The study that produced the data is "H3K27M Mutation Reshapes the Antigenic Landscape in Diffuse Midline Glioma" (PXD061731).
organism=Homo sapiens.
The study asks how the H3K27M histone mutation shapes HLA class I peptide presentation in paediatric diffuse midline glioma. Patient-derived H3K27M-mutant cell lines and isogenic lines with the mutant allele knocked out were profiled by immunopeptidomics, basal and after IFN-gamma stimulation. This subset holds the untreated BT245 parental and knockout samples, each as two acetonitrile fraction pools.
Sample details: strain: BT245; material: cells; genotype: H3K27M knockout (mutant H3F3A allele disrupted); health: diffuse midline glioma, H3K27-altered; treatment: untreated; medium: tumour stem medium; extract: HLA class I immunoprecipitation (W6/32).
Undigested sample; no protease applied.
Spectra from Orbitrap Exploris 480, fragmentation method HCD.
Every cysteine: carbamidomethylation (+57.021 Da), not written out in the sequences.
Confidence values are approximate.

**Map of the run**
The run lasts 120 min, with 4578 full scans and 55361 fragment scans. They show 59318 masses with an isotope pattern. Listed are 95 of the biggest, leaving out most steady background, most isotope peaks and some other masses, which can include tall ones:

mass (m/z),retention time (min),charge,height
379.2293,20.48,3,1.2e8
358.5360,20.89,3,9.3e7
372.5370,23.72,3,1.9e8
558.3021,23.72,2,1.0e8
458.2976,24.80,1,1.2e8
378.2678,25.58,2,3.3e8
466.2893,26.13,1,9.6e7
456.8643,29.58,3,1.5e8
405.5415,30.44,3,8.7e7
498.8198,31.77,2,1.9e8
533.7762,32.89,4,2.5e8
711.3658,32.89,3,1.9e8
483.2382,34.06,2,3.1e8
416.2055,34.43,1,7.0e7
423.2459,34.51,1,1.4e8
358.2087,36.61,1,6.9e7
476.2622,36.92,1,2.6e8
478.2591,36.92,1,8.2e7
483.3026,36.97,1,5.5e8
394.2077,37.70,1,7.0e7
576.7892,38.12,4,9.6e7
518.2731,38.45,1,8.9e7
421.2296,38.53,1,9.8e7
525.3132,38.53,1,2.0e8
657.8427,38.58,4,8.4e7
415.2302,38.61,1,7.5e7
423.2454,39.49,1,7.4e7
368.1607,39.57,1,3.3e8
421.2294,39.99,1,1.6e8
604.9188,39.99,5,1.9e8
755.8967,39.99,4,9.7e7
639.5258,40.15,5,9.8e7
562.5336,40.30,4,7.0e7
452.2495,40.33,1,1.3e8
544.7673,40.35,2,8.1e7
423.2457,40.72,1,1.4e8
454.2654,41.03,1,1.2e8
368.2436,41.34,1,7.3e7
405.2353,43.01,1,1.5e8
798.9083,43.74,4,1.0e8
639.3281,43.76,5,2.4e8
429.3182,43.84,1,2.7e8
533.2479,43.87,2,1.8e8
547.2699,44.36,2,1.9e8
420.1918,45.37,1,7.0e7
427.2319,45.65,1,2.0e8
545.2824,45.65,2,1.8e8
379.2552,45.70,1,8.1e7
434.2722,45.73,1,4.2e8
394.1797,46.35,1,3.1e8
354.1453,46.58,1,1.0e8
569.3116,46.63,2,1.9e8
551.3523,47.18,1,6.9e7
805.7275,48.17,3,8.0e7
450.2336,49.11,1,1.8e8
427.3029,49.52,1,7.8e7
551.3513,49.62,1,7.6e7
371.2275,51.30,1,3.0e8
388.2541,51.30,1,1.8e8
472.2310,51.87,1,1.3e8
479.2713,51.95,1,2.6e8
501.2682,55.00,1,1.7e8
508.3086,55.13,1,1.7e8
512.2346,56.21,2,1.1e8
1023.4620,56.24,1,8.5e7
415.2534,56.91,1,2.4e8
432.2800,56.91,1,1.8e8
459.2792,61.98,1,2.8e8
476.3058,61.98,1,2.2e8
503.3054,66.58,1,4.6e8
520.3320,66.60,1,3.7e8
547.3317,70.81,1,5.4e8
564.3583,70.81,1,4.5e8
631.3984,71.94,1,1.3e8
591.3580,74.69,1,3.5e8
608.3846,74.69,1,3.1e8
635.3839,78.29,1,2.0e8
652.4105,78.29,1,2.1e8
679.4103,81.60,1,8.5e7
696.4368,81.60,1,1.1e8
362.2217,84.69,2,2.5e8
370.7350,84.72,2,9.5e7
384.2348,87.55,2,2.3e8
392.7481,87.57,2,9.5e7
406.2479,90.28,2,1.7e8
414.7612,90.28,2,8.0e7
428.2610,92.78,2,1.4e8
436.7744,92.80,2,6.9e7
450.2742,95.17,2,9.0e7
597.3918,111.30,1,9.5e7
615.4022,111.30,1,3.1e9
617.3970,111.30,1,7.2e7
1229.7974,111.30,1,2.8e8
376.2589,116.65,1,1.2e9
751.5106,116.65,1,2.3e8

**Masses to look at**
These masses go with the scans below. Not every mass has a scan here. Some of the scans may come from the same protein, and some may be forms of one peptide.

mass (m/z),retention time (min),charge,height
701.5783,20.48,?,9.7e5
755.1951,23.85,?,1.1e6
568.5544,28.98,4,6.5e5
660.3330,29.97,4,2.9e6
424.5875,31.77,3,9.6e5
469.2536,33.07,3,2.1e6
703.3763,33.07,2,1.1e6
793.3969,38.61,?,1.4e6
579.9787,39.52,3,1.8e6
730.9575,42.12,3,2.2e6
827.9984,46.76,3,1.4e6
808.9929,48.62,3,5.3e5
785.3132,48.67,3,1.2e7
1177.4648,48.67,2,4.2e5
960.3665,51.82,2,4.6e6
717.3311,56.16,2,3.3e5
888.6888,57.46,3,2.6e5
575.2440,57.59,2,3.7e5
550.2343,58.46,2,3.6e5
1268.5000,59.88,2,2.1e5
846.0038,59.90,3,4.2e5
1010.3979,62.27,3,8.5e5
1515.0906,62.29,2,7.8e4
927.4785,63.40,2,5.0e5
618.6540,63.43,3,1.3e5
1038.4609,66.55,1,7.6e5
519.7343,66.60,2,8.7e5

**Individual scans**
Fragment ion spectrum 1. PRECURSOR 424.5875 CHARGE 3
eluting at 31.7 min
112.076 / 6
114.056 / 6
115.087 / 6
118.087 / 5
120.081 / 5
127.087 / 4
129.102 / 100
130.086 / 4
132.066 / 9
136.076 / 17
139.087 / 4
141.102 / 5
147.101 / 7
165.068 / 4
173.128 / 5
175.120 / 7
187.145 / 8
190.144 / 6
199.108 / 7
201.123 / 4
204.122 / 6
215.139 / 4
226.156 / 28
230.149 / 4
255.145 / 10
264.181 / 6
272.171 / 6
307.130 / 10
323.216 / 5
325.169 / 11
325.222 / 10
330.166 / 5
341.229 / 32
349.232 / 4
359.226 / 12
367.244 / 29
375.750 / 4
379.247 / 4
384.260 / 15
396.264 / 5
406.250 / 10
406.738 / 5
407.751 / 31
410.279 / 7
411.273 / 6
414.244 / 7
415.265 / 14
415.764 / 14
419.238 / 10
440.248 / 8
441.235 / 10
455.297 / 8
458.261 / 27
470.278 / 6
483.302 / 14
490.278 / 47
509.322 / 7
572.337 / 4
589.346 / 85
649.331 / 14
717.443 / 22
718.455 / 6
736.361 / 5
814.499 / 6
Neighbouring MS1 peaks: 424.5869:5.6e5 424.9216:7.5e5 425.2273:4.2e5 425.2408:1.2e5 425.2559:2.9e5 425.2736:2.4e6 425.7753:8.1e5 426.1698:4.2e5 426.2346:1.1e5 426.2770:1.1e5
Fragment matches:
y5 589.346
y4 490.278
y7++ 407.751
b4 458.261
y6 717.443
y6++ 359.226
b3-H2O 325.222
y3 419.238
y2-NH3 255.145
b4-NH3 441.235
b4-H2O 440.248
y1 175.120
y7 814.499
y2 272.171
int. PKVA 396.264
int. TID 330.166
imm F 120.081
y10++ 572.337
b2 230.149
Peptide call: KTIDPKVAFPR
Match confidence: 0.99
Protein: RNA-binding protein Musashi homolog 1 (MSI1, O43347) (or a close relative)

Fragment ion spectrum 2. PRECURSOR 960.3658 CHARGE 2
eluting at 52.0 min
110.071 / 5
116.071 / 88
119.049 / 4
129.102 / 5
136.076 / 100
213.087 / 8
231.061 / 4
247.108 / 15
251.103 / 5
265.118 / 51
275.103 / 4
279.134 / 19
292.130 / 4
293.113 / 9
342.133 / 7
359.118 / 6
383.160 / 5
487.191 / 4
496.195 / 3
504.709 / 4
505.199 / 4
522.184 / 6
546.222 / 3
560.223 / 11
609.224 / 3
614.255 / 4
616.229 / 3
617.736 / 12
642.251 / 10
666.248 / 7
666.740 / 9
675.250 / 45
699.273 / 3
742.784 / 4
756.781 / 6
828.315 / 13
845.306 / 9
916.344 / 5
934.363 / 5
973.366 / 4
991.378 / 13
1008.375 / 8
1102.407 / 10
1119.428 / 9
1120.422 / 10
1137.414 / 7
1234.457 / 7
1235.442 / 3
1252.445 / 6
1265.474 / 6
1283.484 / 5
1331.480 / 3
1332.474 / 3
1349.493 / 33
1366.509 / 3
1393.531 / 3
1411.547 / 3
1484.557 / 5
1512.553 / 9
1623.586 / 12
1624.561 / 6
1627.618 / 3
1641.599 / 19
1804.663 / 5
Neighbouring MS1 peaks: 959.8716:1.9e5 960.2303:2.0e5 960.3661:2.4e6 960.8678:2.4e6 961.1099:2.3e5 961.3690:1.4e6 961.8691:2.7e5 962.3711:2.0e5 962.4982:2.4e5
Fragment matches:
imm Y 136.076
y1 116.071
a2 265.118
b13 1641.599
y2 279.134
b8 991.378
b13-H2O 1623.586
b10++ 642.251
b9 1120.422
b9-H2O 1102.407
b2 293.113
y12-H2O 1512.553
int. PD 213.087
int. PDE 342.133
b10-H2O 1265.474
b13-NH3 1624.561
y12-H2O++ 756.781
int. YQDD 522.184
int. QDD 359.118
b7 934.363
b10 1283.484
b7-H2O 916.344
b14 1804.663
imm H 110.071
b2-H2O 275.103
int. EYHG 487.191
int. YQ 292.130
int. DD 231.061
b8-H2O 973.366
b5-H2O 616.229
b11 1411.547
y11-H2O++ 699.273
y13 1627.618
b8++ 496.195
b11-H2O 1393.531
Peptide call: EYPDEYHGEYQDDYP
Match confidence: 0.99
Protein: Calponin-3 (CNN3, Q15417)

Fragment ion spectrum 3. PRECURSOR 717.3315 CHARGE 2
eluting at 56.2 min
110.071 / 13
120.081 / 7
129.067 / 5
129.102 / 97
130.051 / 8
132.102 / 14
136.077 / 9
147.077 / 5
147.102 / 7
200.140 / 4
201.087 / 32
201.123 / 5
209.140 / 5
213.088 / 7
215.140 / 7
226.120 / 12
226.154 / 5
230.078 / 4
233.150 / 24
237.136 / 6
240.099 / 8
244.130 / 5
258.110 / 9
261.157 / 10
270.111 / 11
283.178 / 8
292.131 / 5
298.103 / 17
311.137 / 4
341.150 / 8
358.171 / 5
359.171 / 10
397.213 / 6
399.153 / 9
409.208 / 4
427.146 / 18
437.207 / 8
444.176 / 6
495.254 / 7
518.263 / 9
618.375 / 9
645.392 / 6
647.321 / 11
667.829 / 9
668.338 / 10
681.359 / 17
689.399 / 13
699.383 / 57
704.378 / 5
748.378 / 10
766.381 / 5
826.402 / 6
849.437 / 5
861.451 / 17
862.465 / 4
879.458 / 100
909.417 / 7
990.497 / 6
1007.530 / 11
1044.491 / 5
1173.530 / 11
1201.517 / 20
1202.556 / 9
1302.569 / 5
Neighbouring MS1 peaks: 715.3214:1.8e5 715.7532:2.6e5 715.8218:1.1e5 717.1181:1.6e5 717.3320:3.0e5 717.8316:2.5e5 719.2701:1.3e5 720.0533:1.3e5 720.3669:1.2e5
Fragment matches:
y7 879.458
y2 233.150
b10 1201.517
b4 427.146
y7-H2O 861.451
b3 298.103
y5 681.359
y1 132.102
int. PTRYE 647.321
y8 1007.530
a3 270.111
imm Y 136.077
a4 399.153
b8 909.417
y2-H2O 215.140
y8-H2O++ 495.254
y8-NH3 990.497
int. DAEQ 444.176
b11 1302.569
Peptide call: (pyro)-QDAEQPTRYETL
Match confidence: 0.99
Protein: Mitochondrial adenyl nucleotide antiporter SLC25A24 (SLC25A24, Q6NUK1)

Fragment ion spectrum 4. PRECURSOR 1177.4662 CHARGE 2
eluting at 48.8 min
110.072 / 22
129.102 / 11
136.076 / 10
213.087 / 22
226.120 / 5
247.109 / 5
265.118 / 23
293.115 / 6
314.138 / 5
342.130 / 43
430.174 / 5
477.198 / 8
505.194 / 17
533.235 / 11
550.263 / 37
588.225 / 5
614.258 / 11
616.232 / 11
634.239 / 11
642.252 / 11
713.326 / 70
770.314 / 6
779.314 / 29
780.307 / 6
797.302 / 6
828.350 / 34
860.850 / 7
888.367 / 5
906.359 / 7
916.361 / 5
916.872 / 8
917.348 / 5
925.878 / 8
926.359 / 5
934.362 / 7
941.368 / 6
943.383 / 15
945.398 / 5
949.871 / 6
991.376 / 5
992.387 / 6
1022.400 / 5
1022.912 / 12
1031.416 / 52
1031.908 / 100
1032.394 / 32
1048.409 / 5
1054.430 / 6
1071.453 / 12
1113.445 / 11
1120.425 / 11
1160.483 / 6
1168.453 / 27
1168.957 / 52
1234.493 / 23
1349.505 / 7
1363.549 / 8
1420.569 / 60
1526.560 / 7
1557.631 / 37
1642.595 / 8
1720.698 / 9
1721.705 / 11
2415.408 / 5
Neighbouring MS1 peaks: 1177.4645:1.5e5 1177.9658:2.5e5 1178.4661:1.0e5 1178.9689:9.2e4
Compared with scan 2, the neutral mass is about 434.20 Da heavier. Recurring here: scan 2's b2, b7, b8, b9 and b10++. Moved by the same mass: that scan's y1 to 550.263 (y4 here), y2 to 713.326 (y5 here).
Fragment matches:
y16++ M+1 1031.908
y5 713.326
y11 1420.569
y16++ 1031.416
parent-NH3++ 1168.957
int. PDE 342.130
y12 1557.631
y4 550.263
y6 828.350
y12++ 779.314
parent-H2O++ 1168.453
a2 265.118
y9 1234.493
imm H 110.072
int. PD 213.087
b4 505.194
y7 943.383
y8 1071.453
y16-NH3++ 1022.912
y4-NH3 533.235
b10++ 642.252
y13 M+1 1721.705
b5 634.239
b5-H2O 616.232
b9 1120.425
imm Y 136.076
y13 1720.698
y14-NH3++ 916.872
a4 477.198
y10 1363.549
y13++ 860.850
b7 934.362
b12 1526.560
b2 293.115
b6 797.302
y12-H2O++ 770.314
b8 M+1 992.387
y8-NH3 1054.430
b8 991.376
y7-NH3 926.359
b7-H2O 916.361
y16-H2O++ 1022.400
int. EYH 430.174
Peptide call: EYPDEYHGEYQDDYPRDY
Match confidence: 0.99
Protein: Calponin-3 (CNN3, Q15417)

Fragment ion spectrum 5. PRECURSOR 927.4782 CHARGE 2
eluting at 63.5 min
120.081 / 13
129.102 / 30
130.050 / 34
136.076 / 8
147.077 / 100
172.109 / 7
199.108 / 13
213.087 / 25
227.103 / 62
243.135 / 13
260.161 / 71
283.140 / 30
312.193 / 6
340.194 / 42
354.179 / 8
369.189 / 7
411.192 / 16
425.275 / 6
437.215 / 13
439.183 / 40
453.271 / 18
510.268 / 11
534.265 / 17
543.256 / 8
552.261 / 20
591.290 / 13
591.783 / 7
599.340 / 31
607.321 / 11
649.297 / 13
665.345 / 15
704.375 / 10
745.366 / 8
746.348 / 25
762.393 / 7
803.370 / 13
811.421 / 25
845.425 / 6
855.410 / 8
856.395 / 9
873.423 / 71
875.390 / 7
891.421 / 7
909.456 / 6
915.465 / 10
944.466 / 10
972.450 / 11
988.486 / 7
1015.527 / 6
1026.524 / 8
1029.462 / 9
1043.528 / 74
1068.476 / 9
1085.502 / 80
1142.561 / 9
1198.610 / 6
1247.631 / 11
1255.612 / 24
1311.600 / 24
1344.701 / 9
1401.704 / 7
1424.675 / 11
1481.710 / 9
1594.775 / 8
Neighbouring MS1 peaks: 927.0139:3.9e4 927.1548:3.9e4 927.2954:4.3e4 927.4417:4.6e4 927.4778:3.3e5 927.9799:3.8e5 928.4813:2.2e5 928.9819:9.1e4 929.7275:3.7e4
Fragment matches:
y1 147.077
b12 1043.528
y2 260.161
int. PDPE 439.183
y1-NH3 130.050
y5 599.340
int. PGQ 283.140
y7 811.421
b14 1255.612
int. PELL 453.271
int. PGQGPP 534.265
y2-NH3 243.135
int. PGQGP 437.215
b6 510.268
y12 1247.631
b7 607.321
b11 915.465
b8 704.375
b16 1481.710
b17 1594.775
y14 1401.704
a12 1015.527
Peptide call: AVPGQGPPPGGQPDPELLQ
Match confidence: 0.99
Protein: Chondroitin sulfate proteoglycan 4 (CSPG4, Q6UVK1)

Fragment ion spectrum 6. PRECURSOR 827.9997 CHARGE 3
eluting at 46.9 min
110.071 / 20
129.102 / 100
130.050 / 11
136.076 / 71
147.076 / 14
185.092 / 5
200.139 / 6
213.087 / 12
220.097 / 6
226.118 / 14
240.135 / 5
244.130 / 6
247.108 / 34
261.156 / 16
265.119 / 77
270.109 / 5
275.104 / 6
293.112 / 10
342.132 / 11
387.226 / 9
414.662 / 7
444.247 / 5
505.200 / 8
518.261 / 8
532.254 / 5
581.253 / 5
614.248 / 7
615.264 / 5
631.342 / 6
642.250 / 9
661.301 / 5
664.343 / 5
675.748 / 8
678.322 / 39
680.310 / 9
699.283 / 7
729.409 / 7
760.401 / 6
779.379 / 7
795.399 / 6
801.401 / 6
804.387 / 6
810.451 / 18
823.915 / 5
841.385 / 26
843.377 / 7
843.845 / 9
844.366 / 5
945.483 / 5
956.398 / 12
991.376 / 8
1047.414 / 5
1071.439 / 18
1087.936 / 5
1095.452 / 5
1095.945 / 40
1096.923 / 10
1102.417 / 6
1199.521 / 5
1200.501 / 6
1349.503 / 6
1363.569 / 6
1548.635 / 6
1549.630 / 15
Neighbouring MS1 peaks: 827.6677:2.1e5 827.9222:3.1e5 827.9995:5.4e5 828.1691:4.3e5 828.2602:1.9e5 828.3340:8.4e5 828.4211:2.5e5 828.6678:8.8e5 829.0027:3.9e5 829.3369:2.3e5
Relative to scan 4, the neutral mass is about 128.06 Da heavier. Shared peaks include scan 4's b2, b4, b8 and b10++. Shifted by that mass: scan 4's y4 to 678.322 (y5 here), y5 to 841.385 (y6 here), y6 to 956.398 (y7 here), y7 to 1071.439 (y8 here), y11 to 1548.635 (y12 here).
Fragment matches:
a2 265.119
imm Y 136.076
y5 678.322
y6 841.385
imm H 110.071
y8 1071.439
y1 147.076
int. PD 213.087
y7 956.398
y1-NH3 130.050
int. PDE 342.132
b2 293.112
b10++ 642.250
b4 505.200
b8 991.376
y12 1548.635
b2-H2O 275.104
b9-H2O 1102.417
y5-NH3 661.301
int. PD-CO 185.092
y17++ 1095.452
int. DYPR 532.254
Peptide call: EYPDEYHGEYQDDYPRDYQ
Match confidence: 0.99
Protein: Calponin-3 (CNN3, Q15417)

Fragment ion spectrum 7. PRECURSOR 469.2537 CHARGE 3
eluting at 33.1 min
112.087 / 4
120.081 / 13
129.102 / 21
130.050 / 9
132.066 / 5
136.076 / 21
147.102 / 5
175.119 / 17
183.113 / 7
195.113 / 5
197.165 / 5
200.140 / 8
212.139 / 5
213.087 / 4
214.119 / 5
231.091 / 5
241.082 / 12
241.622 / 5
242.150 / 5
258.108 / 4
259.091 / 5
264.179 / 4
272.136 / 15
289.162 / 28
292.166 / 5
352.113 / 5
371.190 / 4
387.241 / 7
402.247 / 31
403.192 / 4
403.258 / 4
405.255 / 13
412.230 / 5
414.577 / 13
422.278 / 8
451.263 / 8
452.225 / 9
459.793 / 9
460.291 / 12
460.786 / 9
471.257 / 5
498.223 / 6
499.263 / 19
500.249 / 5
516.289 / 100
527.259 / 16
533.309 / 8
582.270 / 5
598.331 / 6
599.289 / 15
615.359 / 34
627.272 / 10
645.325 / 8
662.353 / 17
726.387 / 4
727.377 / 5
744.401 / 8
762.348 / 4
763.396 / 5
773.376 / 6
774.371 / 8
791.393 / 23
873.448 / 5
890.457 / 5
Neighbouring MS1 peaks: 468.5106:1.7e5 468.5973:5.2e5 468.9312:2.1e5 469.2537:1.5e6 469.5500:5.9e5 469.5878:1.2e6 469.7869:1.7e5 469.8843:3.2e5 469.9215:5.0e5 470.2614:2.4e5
Fragment matches:
y4 516.289
y5 615.359
y3 402.247
y2 289.162
b6 791.393
imm Y 136.076
y4-NH3 499.263
y1 175.119
b5 662.353
y2-NH3 272.136
int. EE-H2O 241.082
b5-NH3 645.325
b4 533.309
y6 744.401
b6-NH3 774.371
b3-H2O 387.241
y5-NH3 598.331
int. LQ 242.150
a6 763.396
int. VN 214.119
int. EE 259.091
b2 292.166
y7 873.448
b7 890.457
y6-NH3 727.377
int. LQE 371.190
int. QE 258.108
imm R-NH3 112.087
y6-H2O 726.387
Peptide call: KYLQEEVNINR
Match confidence: 0.99
Protein: Septin-9 (SEPTIN9, Q9UHD8)

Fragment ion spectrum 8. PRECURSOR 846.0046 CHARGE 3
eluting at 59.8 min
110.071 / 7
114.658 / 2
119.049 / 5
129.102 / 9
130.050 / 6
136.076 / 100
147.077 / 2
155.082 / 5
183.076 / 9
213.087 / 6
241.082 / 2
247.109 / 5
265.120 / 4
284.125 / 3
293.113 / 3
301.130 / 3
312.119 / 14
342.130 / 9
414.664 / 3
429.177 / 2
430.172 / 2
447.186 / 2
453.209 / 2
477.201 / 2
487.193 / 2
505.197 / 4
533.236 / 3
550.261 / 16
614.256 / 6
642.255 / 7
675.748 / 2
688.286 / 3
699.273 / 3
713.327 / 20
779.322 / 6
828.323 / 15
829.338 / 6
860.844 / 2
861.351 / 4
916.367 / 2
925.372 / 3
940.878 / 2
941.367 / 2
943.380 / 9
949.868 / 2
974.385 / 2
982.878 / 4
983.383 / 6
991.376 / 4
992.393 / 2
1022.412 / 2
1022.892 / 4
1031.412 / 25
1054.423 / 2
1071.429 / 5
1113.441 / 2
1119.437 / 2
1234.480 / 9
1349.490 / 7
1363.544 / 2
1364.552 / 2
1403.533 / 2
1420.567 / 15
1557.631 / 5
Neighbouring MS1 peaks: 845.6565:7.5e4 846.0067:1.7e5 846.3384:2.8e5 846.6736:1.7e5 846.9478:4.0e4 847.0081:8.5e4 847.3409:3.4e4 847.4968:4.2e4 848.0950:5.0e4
Relative to scan 4, this peptide measures about 182.07 Da heavier. Shared peaks include that scan's y7, y8, y10, y11, y12, y12++, y13++ and y16++.
Fragment matches:
imm Y 136.076
y16++ 1031.412
y5 713.327
y4 550.261
y11 1420.567
b3 312.119
y7 943.380
int. PDE 342.130
b2 183.076
int. PDEYH 642.255
imm H 110.071
y12++ 779.322
y15++ M+1 983.383
int. PD 213.087
y8 1071.429
a2 155.082
y12 1557.631
y16-NH3++ 1022.892
int. EYPD 505.197
int. EY-CO 265.120
y15++ 982.878
a3 284.125
y4-NH3 533.236
int. PDEYHG 699.273
int. EY 293.113
y14++ 925.372
int. YH 301.130
y14-H2O++ 916.367
y10 M+1 1364.552
y16-H2O++ 1022.412
y10 1363.544
y13++ 860.844
y8-NH3 1054.423
int. EYHG 487.193
y11-NH3 1403.533
int. EYH 430.172
y3 453.209
Peptide call: (pyro)-QAEYPDEYHGEYQDDYPRDY
Match confidence: 0.99
Protein: Calponin-3 (CNN3, Q15417)

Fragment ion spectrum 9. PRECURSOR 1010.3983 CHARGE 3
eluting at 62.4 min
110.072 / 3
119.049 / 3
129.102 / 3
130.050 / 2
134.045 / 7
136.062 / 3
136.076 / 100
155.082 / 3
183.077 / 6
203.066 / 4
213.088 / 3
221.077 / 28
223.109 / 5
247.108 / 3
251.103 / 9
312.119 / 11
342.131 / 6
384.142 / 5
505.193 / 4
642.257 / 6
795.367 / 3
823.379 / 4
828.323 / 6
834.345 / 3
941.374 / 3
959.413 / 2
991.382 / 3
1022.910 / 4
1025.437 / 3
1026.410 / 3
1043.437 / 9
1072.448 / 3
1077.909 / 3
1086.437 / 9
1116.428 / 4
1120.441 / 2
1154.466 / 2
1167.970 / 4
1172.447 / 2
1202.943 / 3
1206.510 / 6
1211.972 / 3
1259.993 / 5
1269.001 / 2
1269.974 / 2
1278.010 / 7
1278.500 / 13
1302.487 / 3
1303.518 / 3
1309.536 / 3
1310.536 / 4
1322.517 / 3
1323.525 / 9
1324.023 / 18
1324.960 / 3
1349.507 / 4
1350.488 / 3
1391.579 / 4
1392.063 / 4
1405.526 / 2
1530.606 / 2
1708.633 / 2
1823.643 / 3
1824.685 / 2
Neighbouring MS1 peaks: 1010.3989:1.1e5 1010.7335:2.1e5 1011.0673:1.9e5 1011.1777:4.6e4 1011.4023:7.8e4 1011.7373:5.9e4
Against scan 8, this peptide measures about 493.18 Da heavier. The peaks in common include scan 8's b2 and b3. Moved by the same mass, divided by the ion's charge: scan 8's y4 to 1043.437 (y8 here), y5 to 1206.510 (y9 here), y16++ to 1278.010 (y20++ here).
Fragment matches:
imm Y 136.076
y2 221.077
b21++ M+1 1324.023
b3 312.119
y8 1043.437
int. YS 251.103
b21++ 1323.525
y20++ 1278.010
y1 134.045
b2 183.077
int. PDE 342.131
y9 1206.510
int. YS-CO 223.109
y3 384.142
int. EYPD 505.193
y2-H2O 203.066
b9 1116.428
int. PRDYQY 823.379
int. PD 213.088
y8-NH3 1026.410
y10-H2O 1303.518
a2 155.082
imm H 110.072
y8-H2O 1025.437
b11 1302.487
b15 1823.643
b14 1708.633
y20-H2O++ 1269.001
b18++ 1120.441
Peptide call: (pyro)-QAEYPDEYHGEYQDDYPRDYQYSD
Match confidence: 0.99
Protein: Calponin-3 (CNN3, Q15417)

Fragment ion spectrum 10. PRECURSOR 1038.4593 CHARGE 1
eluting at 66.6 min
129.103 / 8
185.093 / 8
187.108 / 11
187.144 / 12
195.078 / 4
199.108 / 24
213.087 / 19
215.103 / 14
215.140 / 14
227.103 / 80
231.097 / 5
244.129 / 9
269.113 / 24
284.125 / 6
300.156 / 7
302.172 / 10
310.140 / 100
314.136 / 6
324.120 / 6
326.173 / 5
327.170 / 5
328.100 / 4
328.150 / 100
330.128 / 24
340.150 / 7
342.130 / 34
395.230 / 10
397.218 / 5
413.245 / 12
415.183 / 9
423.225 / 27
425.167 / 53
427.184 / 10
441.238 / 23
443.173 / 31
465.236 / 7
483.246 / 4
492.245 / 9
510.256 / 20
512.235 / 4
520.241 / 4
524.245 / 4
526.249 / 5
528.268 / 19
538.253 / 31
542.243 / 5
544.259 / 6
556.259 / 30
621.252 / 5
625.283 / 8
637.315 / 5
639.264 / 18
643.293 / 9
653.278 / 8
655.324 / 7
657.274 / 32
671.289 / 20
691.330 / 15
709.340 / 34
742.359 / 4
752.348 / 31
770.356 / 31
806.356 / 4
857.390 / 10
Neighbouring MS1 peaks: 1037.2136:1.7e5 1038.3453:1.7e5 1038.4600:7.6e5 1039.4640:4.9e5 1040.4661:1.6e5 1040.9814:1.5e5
Fragment matches:
int. PET-H2O 310.140
int. PET 328.150
int. DPE 342.130
y6 709.340
b6 657.274
b7-H2O 752.348
b7 770.356
y2 269.113
b3 330.128
int. PETL 441.238
int. PETLS 528.268
b6-H2O 639.264
y6-H2O 691.330
b2 215.103
a2 187.108
b4 427.184
int. TLS 302.172
b8 857.390
y4-H2O 465.236
int. DPE-H2O 324.120
y4 483.246
a7 742.359
y7-H2O 806.356
Peptide call: DVDPETLSY
Match confidence: 0.99
Protein: Exonuclease 1 (EXO1, Q9UQ84)

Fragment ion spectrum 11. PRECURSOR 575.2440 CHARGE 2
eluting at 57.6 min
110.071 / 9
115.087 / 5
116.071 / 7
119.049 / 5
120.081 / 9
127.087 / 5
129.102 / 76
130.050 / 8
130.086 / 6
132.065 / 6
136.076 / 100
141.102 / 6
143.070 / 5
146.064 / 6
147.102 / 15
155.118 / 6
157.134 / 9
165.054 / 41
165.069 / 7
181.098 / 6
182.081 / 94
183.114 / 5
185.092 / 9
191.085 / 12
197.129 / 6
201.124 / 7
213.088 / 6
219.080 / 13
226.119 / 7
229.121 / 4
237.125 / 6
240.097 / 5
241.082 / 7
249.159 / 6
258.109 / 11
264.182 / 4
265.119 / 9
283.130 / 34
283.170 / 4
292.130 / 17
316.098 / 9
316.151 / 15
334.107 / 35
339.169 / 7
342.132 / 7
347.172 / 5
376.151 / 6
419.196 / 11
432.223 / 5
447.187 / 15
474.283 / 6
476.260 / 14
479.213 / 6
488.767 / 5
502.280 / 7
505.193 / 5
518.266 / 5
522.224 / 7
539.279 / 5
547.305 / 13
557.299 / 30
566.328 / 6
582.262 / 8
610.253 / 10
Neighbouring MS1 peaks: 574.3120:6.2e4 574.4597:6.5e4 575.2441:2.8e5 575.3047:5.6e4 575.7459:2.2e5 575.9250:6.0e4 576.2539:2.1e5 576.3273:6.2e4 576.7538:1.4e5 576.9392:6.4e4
Fragment matches:
imm Y 136.076
y1 182.081
b3 334.107
y2 283.130
int. YQ 292.130
b4 447.187
int. SDL 316.151
b2 219.080
a2 191.085
a4 419.196
int. QE 258.109
b5 610.253
b3-H2O 316.098
y2-H2O 265.119
a5 582.262
int. DL-CO 201.124
y4-H2O 522.224
int. SDLY 479.213
int. QE-H2O 240.097
int. DL 229.121
Peptide call: MSDLYQETY
Match confidence: 0.99
Protein: Palmitoyltransferase ZDHHC4 (ZDHHC4, Q9NPG8)

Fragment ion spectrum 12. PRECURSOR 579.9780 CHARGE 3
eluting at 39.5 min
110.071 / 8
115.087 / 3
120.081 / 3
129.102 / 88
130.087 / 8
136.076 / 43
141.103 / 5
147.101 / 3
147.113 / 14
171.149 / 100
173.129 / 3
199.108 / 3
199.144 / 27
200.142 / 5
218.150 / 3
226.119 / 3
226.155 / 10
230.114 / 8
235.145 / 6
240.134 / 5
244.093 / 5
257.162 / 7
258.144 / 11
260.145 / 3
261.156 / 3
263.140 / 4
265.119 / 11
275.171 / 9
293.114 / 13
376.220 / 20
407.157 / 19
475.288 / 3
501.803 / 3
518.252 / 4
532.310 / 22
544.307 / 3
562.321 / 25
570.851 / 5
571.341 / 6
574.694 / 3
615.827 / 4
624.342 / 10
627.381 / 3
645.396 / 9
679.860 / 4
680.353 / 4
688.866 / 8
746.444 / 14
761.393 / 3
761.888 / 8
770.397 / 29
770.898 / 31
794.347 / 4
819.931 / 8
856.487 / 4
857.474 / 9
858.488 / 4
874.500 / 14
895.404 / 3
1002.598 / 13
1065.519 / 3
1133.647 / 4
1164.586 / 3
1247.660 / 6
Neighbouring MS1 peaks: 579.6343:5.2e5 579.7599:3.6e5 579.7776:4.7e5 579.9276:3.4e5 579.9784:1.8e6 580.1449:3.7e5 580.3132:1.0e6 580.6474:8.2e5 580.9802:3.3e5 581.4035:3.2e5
Fragment matches:
a2 171.149
y1-H2O 129.102
imm Y 136.076
y13++ M+1 770.898
y13++ 770.397
b2 199.144
y5 532.310
y3 376.220
int. YEN 407.157
y7 746.444
y8 874.500
y1 147.113
int. YE 293.114
y9 1002.598
int. YE-CO 265.119
y2-NH3 258.144
y11++ 624.342
y8-NH3 857.474
y2 275.171
y6 645.396
y14++ 819.931
int. QT 230.114
y1-NH3 130.087
y12++ 688.866
y13-NH3++ 761.888
y2-H2O 257.162
int. VY-CO 235.145
int. EN 244.093
y12-NH3++ 680.353
y8-H2O 856.487
y11-NH3++ 615.827
int. VY 263.140
y12-H2O++ 679.860
y10 1133.647
y9++ 501.803
y13-H2O++ 761.393
y4 475.288
int. MK 260.145
y6-H2O 627.381
Peptide call: VVYENMKQTLGVTQK
Match confidence: 0.99
Protein: Mitochondrial adenyl nucleotide antiporter SLC25A24 (SLC25A24, Q6NUK1)

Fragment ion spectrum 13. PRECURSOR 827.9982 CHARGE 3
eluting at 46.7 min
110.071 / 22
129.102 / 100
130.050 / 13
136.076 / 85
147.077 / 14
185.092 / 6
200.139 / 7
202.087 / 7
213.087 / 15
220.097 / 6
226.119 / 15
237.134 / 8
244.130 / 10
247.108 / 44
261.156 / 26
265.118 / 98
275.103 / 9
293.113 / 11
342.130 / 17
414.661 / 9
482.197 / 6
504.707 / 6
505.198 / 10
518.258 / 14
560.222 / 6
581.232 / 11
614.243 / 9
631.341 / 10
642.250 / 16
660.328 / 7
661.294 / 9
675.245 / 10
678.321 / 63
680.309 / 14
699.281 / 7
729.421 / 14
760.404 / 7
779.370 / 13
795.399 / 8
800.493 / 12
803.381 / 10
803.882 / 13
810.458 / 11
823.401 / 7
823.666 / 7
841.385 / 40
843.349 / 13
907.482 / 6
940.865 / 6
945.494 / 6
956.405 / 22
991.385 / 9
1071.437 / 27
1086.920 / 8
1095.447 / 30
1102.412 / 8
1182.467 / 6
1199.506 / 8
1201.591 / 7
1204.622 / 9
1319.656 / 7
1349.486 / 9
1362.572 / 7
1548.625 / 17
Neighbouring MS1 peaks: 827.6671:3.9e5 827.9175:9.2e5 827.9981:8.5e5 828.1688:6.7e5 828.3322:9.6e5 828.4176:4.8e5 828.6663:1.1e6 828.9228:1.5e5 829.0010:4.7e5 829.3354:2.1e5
The same precursor as scan 6 and at about the same time. The peaks in common include scan 6's b10++, y1, y5, y6, y7, y8, y12 and y17++.
Fragment matches:
a2 265.118
imm Y 136.076
y5 678.321
y6 841.385
y17++ 1095.447
y8 1071.437
y7 956.405
imm H 110.071
y12 1548.625
int. PDE 342.130
b10++ 642.250
int. PD 213.087
y1 147.077
y1-NH3 130.050
y13++ 843.349
b2 293.113
b4 505.198
b8 991.385
y5-NH3 661.294
b2-H2O 275.103
b17++ 1086.920
y9 1199.506
b9-H2O 1102.412
y10 1362.572
int. PD-CO 185.092
y9-NH3 1182.467
Peptide call: EYPDEYHGEYQDDYPRDYQ
Match confidence: 0.99
Protein: Calponin-3 (CNN3, Q15417)

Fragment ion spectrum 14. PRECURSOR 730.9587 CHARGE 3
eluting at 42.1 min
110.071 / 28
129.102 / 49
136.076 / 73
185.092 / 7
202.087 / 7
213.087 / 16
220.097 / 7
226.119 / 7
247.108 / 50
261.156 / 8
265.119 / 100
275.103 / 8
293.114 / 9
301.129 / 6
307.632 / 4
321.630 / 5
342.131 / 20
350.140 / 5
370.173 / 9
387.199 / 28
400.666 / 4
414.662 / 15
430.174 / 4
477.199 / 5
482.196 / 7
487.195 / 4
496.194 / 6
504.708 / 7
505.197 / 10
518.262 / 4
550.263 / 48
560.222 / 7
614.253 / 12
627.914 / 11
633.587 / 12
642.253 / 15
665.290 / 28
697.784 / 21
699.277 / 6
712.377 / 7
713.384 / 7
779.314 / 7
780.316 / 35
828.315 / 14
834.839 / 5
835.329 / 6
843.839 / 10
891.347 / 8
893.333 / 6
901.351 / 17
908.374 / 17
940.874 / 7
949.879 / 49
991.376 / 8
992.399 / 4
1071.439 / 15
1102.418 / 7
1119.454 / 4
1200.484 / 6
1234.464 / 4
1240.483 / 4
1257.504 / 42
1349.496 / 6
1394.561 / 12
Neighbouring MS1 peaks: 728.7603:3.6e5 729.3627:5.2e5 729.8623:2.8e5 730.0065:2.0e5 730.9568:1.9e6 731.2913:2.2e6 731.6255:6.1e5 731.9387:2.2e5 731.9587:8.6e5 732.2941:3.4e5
Compared with scan 4, this peptide measures about 163.06 Da lighter. Recurring here: scan 4's b2, b4, b8 and b10++. Moved by the same mass: scan 4's y4 to 387.199 (y3 here), y5 to 550.263 (y4 here), y6 to 665.290 (y5 here), y7 to 780.316 (y6 here), y8 to 908.374 (y7 here).
Fragment matches:
a2 265.119
imm Y 136.076
y15++ 949.879
y4 550.263
y10 1257.504
y6 780.316
imm H 110.071
y5 665.290
y3 387.199
y11++ 697.784
int. PDE 342.131
y14++ 901.351
y7 908.374
int. PD 213.087
y8 1071.439
b10++ 642.253
y15+++ 633.587
y11 1394.561
b4 505.197
y13++ 843.839
y3-NH3 370.173
b2 293.114
b2-H2O 275.103
b8 991.376
y7-NH3 891.347
y15-H2O++ 940.874
y12++ 779.314
b9-H2O 1102.418
int. PD-CO 185.092
y13-NH3++ 835.329
y9 1200.484
int. PDEYHG 699.277
b8++ 496.194
int. YH 301.129
a4 477.199
y13-H2O++ 834.839
int. EYHG 487.195
y10-NH3 1240.483
int. EYH 430.174
Peptide call: EYPDEYHGEYQDDYPRD
Match confidence: 0.99
Protein: Calponin-3 (CNN3, Q15417)

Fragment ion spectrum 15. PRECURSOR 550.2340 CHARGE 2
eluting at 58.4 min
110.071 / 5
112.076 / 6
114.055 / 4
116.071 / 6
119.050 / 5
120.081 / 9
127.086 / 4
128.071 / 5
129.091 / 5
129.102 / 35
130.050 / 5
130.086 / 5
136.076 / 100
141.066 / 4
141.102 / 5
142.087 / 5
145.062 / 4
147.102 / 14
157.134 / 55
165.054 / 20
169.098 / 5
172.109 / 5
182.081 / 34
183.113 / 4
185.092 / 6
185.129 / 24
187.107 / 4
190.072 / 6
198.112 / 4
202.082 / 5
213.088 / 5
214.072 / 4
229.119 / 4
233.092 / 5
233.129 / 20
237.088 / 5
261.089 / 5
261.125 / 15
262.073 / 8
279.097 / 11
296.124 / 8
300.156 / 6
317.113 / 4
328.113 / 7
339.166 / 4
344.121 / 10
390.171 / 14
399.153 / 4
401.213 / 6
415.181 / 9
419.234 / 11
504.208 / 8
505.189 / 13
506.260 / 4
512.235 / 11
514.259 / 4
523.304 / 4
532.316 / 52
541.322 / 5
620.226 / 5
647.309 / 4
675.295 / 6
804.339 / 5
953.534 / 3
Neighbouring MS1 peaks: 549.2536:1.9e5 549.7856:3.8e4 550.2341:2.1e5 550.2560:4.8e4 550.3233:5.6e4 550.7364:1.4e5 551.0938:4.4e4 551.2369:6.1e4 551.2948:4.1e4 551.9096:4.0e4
Fragment matches:
imm Y 136.076
a2 157.134
y1 182.081
b2 185.129
int. DPYE 505.189
y2-NH3 279.097
b5 512.235
b4 415.181
y2 296.124
int. PYEN 504.208
int. DDP 328.113
b6 675.295
b3 300.156
b7 804.339
Peptide call: ALDDPYENY
Match confidence: 0.99
Protein: Calcium homeostasis endoplasmic reticulum protein (CHERP, Q8IWX8)

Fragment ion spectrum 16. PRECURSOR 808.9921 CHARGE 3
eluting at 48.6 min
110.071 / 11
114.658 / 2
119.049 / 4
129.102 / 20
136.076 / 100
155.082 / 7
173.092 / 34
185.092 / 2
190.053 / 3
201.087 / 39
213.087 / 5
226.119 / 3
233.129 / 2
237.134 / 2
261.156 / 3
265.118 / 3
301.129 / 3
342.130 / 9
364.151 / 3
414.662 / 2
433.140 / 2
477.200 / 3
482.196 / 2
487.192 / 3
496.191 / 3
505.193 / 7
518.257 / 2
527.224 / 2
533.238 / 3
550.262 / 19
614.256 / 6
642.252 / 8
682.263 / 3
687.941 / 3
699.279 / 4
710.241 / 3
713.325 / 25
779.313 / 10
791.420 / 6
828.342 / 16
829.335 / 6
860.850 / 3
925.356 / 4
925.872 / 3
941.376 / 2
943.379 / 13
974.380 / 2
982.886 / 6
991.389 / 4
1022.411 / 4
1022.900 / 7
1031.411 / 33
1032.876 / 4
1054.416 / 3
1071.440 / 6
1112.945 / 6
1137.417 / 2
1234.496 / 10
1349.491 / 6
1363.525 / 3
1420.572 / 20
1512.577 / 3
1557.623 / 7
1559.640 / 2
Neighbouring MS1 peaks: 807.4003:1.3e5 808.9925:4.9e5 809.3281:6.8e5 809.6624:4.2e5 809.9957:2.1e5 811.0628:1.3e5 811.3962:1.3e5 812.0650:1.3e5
Compared with scan 4, the neutral mass is about 71.04 Da heavier. Recurring here: that scan's y8, y9, y10, y11, y12, y12++, y13++ and y16++. Shifted by that mass: that scan's b2 to 364.151 (b3 here).
Fragment matches:
imm Y 136.076
b2 201.087
a2 173.092
y16++ 1031.411
y5 713.325
y11 1420.572
y4 550.262
y6 828.342
y7 943.379
imm H 110.071
y9 1234.496
y12++ 779.313
int. PDE 342.130
int. PDEYH 642.252
y16-NH3++ 1022.900
y12 1557.623
int. EYPD 505.193
y8 1071.440
y15++ 982.886
y17++ 1112.945
int. PD 213.087
y16-H2O++ 1022.411
y14++ 925.356
y13++ 860.850
y10 1363.525
y10++ 682.263
int. YH 301.129
y4-NH3 533.238
int. EYHG 487.192
y16+++ 687.941
b3 364.151
y8-NH3 1054.416
y15-NH3++ 974.380
int. PD-CO 185.092
y8-H2O++ 527.224
Peptide call: AEYPDEYHGEYQDDYPRDY
Match confidence: 0.99
Protein: Calponin-3 (CNN3, Q15417)

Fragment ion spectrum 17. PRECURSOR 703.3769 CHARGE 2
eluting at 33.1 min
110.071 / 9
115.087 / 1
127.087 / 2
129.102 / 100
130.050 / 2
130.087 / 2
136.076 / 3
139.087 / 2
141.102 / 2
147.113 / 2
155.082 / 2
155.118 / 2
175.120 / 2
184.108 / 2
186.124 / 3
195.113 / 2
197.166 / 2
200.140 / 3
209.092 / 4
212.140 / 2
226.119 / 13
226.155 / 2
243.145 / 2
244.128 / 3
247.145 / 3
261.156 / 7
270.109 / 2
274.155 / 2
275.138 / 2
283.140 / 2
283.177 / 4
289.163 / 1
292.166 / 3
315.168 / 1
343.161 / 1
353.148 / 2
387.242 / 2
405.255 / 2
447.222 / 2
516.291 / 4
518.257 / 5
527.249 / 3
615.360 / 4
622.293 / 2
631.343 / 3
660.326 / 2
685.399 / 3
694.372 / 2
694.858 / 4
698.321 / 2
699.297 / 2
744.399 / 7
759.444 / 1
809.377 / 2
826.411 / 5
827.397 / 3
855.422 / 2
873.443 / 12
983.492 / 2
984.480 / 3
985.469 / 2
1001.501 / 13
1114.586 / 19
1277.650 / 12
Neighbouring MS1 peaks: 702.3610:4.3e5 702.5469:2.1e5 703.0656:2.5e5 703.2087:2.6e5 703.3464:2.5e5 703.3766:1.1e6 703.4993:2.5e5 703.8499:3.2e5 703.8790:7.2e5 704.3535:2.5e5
Same neutral mass as scan 7, at another charge and at about the same time. The peaks in common include scan 7's b2, y1, y2, y4, y5, y6 and y7.
Fragment matches:
y9 1114.586
y8 1001.501
y10 1277.650
y7 873.443
y6 744.399
y4 516.291
parent-NH3++ 694.858
y5 615.360
imm Y 136.076
b2 292.166
y8-NH3 984.480
parent-H2O++ 694.372
b3-H2O 387.242
y8-H2O 983.492
y1 175.120
b2-NH3 275.138
b2-H2O 274.155
y2 289.163
int. EVN 343.161
Peptide call: KYLQEEVNINR
Match confidence: 0.99
Protein: Septin-9 (SEPTIN9, Q9UHD8)

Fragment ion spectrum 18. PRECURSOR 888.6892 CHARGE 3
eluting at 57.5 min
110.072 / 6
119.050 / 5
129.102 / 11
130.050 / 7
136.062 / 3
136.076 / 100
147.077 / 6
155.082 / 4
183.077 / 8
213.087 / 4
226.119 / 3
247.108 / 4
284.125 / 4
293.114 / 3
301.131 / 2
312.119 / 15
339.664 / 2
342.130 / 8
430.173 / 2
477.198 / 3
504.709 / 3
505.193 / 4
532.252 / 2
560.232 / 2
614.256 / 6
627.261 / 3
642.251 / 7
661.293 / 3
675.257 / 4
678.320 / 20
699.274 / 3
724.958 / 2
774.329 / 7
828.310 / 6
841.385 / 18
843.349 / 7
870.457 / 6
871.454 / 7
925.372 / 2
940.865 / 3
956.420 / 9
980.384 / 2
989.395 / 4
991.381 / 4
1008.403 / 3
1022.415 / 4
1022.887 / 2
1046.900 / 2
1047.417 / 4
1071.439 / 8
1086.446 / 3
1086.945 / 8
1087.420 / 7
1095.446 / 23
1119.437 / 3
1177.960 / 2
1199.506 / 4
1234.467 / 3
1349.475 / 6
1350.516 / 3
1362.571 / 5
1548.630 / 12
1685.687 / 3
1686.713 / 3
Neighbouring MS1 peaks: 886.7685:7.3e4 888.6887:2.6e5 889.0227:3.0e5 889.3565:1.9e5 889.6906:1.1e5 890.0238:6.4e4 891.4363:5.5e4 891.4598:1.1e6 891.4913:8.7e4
Against scan 8, this peptide measures about 128.05 Da heavier. Shared peaks include that scan's b2 and b3. Moved by the same mass: scan 8's y4 to 678.320 (y5 here), y5 to 841.385 (y6 here), y7 to 1071.439 (y8 here), y8 to 1199.506 (y9 here), y11 to 1548.630 (y12 here).
Fragment matches:
imm Y 136.076
y17++ 1095.446
y5 678.320
y6 841.385
b3 312.119
y12 1548.630
y7 956.420
b2 183.077
y8 1071.439
int. PDE 342.130
int. PDEYH 642.251
y13++ 843.349
y1-NH3 130.050
imm H 110.072
y1 147.077
y10 1362.571
int. EYPD 505.193
y9 1199.506
a3 284.125
int. PD 213.087
a2 155.082
y15++ 989.395
y2-NH3 293.114
int. PDEYHG 699.274
y17-H2O++ 1086.446
y13 1685.687
y5-NH3 661.293
int. YH 301.131
y15-H2O++ 980.384
int. EYH 430.173
y5++ 339.664
y16++ 1046.900
b19++ 1177.960
int. DYPR 532.252
Peptide call: (pyro)-QAEYPDEYHGEYQDDYPRDYQ
Match confidence: 0.99
Protein: Calponin-3 (CNN3, Q15417)

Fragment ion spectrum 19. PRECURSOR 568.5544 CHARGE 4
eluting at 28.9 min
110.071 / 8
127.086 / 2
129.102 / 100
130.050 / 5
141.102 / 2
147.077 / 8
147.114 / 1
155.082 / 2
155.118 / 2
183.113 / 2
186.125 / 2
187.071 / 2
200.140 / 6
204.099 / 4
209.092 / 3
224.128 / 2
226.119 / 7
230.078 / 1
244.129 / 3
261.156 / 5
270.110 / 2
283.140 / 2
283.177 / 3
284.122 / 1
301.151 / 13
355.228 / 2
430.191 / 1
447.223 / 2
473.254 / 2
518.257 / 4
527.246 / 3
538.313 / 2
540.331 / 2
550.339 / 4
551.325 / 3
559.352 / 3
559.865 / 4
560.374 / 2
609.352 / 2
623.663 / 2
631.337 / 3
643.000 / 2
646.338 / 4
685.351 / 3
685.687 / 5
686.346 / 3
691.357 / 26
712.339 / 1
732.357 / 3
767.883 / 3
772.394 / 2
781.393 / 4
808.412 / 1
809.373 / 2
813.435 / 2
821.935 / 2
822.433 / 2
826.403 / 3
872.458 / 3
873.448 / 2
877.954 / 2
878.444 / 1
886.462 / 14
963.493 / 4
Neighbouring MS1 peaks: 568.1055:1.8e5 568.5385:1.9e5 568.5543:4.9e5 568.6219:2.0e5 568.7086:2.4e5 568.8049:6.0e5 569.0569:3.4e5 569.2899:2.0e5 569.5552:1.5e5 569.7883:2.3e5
Fragment matches:
y19+++ 691.357
y3 301.151
y1 147.077
b2 200.140
y1-NH3 130.050
y2 204.099
y11++ 646.338
b10-NH3 963.493
y14++ 767.883
y13++ 732.357
int. PRNGL 538.313
y2-NH3 187.071
b2-NH3 183.113
y3-H2O 283.140
int. PRNGLA 609.352
y4 430.191
y3-NH3 284.122
Peptide call: AKPRNGLAGDTETFRKVEPGQ
Match confidence: 0.90
Protein: Chondroitin sulfate proteoglycan 4 (CSPG4, Q6UVK1)

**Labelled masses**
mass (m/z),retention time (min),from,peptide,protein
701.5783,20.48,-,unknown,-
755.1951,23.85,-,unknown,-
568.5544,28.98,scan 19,AKPRNGLAGDTETFRKVEPGQ,CSPG4
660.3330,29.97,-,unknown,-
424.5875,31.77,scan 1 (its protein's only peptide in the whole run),KTIDPKVAFPR,MSI1 (or a close relative) (rests on one peptide)
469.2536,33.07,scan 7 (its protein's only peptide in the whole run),KYLQEEVNINR,SEPTIN9 (rests on one peptide)
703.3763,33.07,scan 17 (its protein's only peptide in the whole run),KYLQEEVNINR,SEPTIN9 (rests on one peptide)
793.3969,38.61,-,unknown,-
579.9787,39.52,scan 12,VVYENMKQTLGVTQK,SLC25A24
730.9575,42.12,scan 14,EYPDEYHGEYQDDYPRD,CNN3
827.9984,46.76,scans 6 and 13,EYPDEYHGEYQDDYPRDYQ,CNN3
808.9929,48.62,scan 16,AEYPDEYHGEYQDDYPRDY,CNN3
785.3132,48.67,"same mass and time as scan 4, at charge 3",EYPDEYHGEYQDDYPRDY,CNN3
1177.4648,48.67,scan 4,EYPDEYHGEYQDDYPRDY,CNN3
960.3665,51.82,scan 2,EYPDEYHGEYQDDYP,CNN3
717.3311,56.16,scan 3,(pyro)-QDAEQPTRYETL,SLC25A24
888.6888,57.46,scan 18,(pyro)-QAEYPDEYHGEYQDDYPRDYQ,CNN3
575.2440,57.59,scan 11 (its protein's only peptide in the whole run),MSDLYQETY,ZDHHC4 (rests on one peptide)
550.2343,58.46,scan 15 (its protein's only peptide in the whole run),ALDDPYENY,CHERP (rests on one peptide)
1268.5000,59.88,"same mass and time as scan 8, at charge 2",(pyro)-QAEYPDEYHGEYQDDYPRDY,CNN3
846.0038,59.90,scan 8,(pyro)-QAEYPDEYHGEYQDDYPRDY,CNN3
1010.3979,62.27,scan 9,(pyro)-QAEYPDEYHGEYQDDYPRDYQYSD,CNN3
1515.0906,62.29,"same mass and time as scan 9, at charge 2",(pyro)-QAEYPDEYHGEYQDDYPRDYQYSD,CNN3
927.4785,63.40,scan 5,AVPGQGPPPGGQPDPELLQ,CSPG4
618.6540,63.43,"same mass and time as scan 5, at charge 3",AVPGQGPPPGGQPDPELLQ,CSPG4
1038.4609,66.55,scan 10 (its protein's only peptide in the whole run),DVDPETLSY,EXO1 (rests on one peptide)
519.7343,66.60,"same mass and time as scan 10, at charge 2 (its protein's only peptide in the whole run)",DVDPETLSY,EXO1 (rests on one peptide)

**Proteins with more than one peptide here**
- Scans 2, 4, 6, 8, 9, 13, 14, 16 and 18: 8 peptides of Calponin-3 (CNN3, Q15417). These scans cover residues 301-324 of its 329 residues.
- Scans 3 and 12: 2 peptides of Mitochondrial adenyl nucleotide antiporter SLC25A24 (SLC25A24, Q6NUK1). These scans cover residues 16-27 and 463-477 of its 477 residues.
- Scans 5 and 19: 2 peptides of Chondroitin sulfate proteoglycan 4 (CSPG4, Q6UVK1). These scans cover residues 2262-2282 and 2288-2306 of its 2322 residues.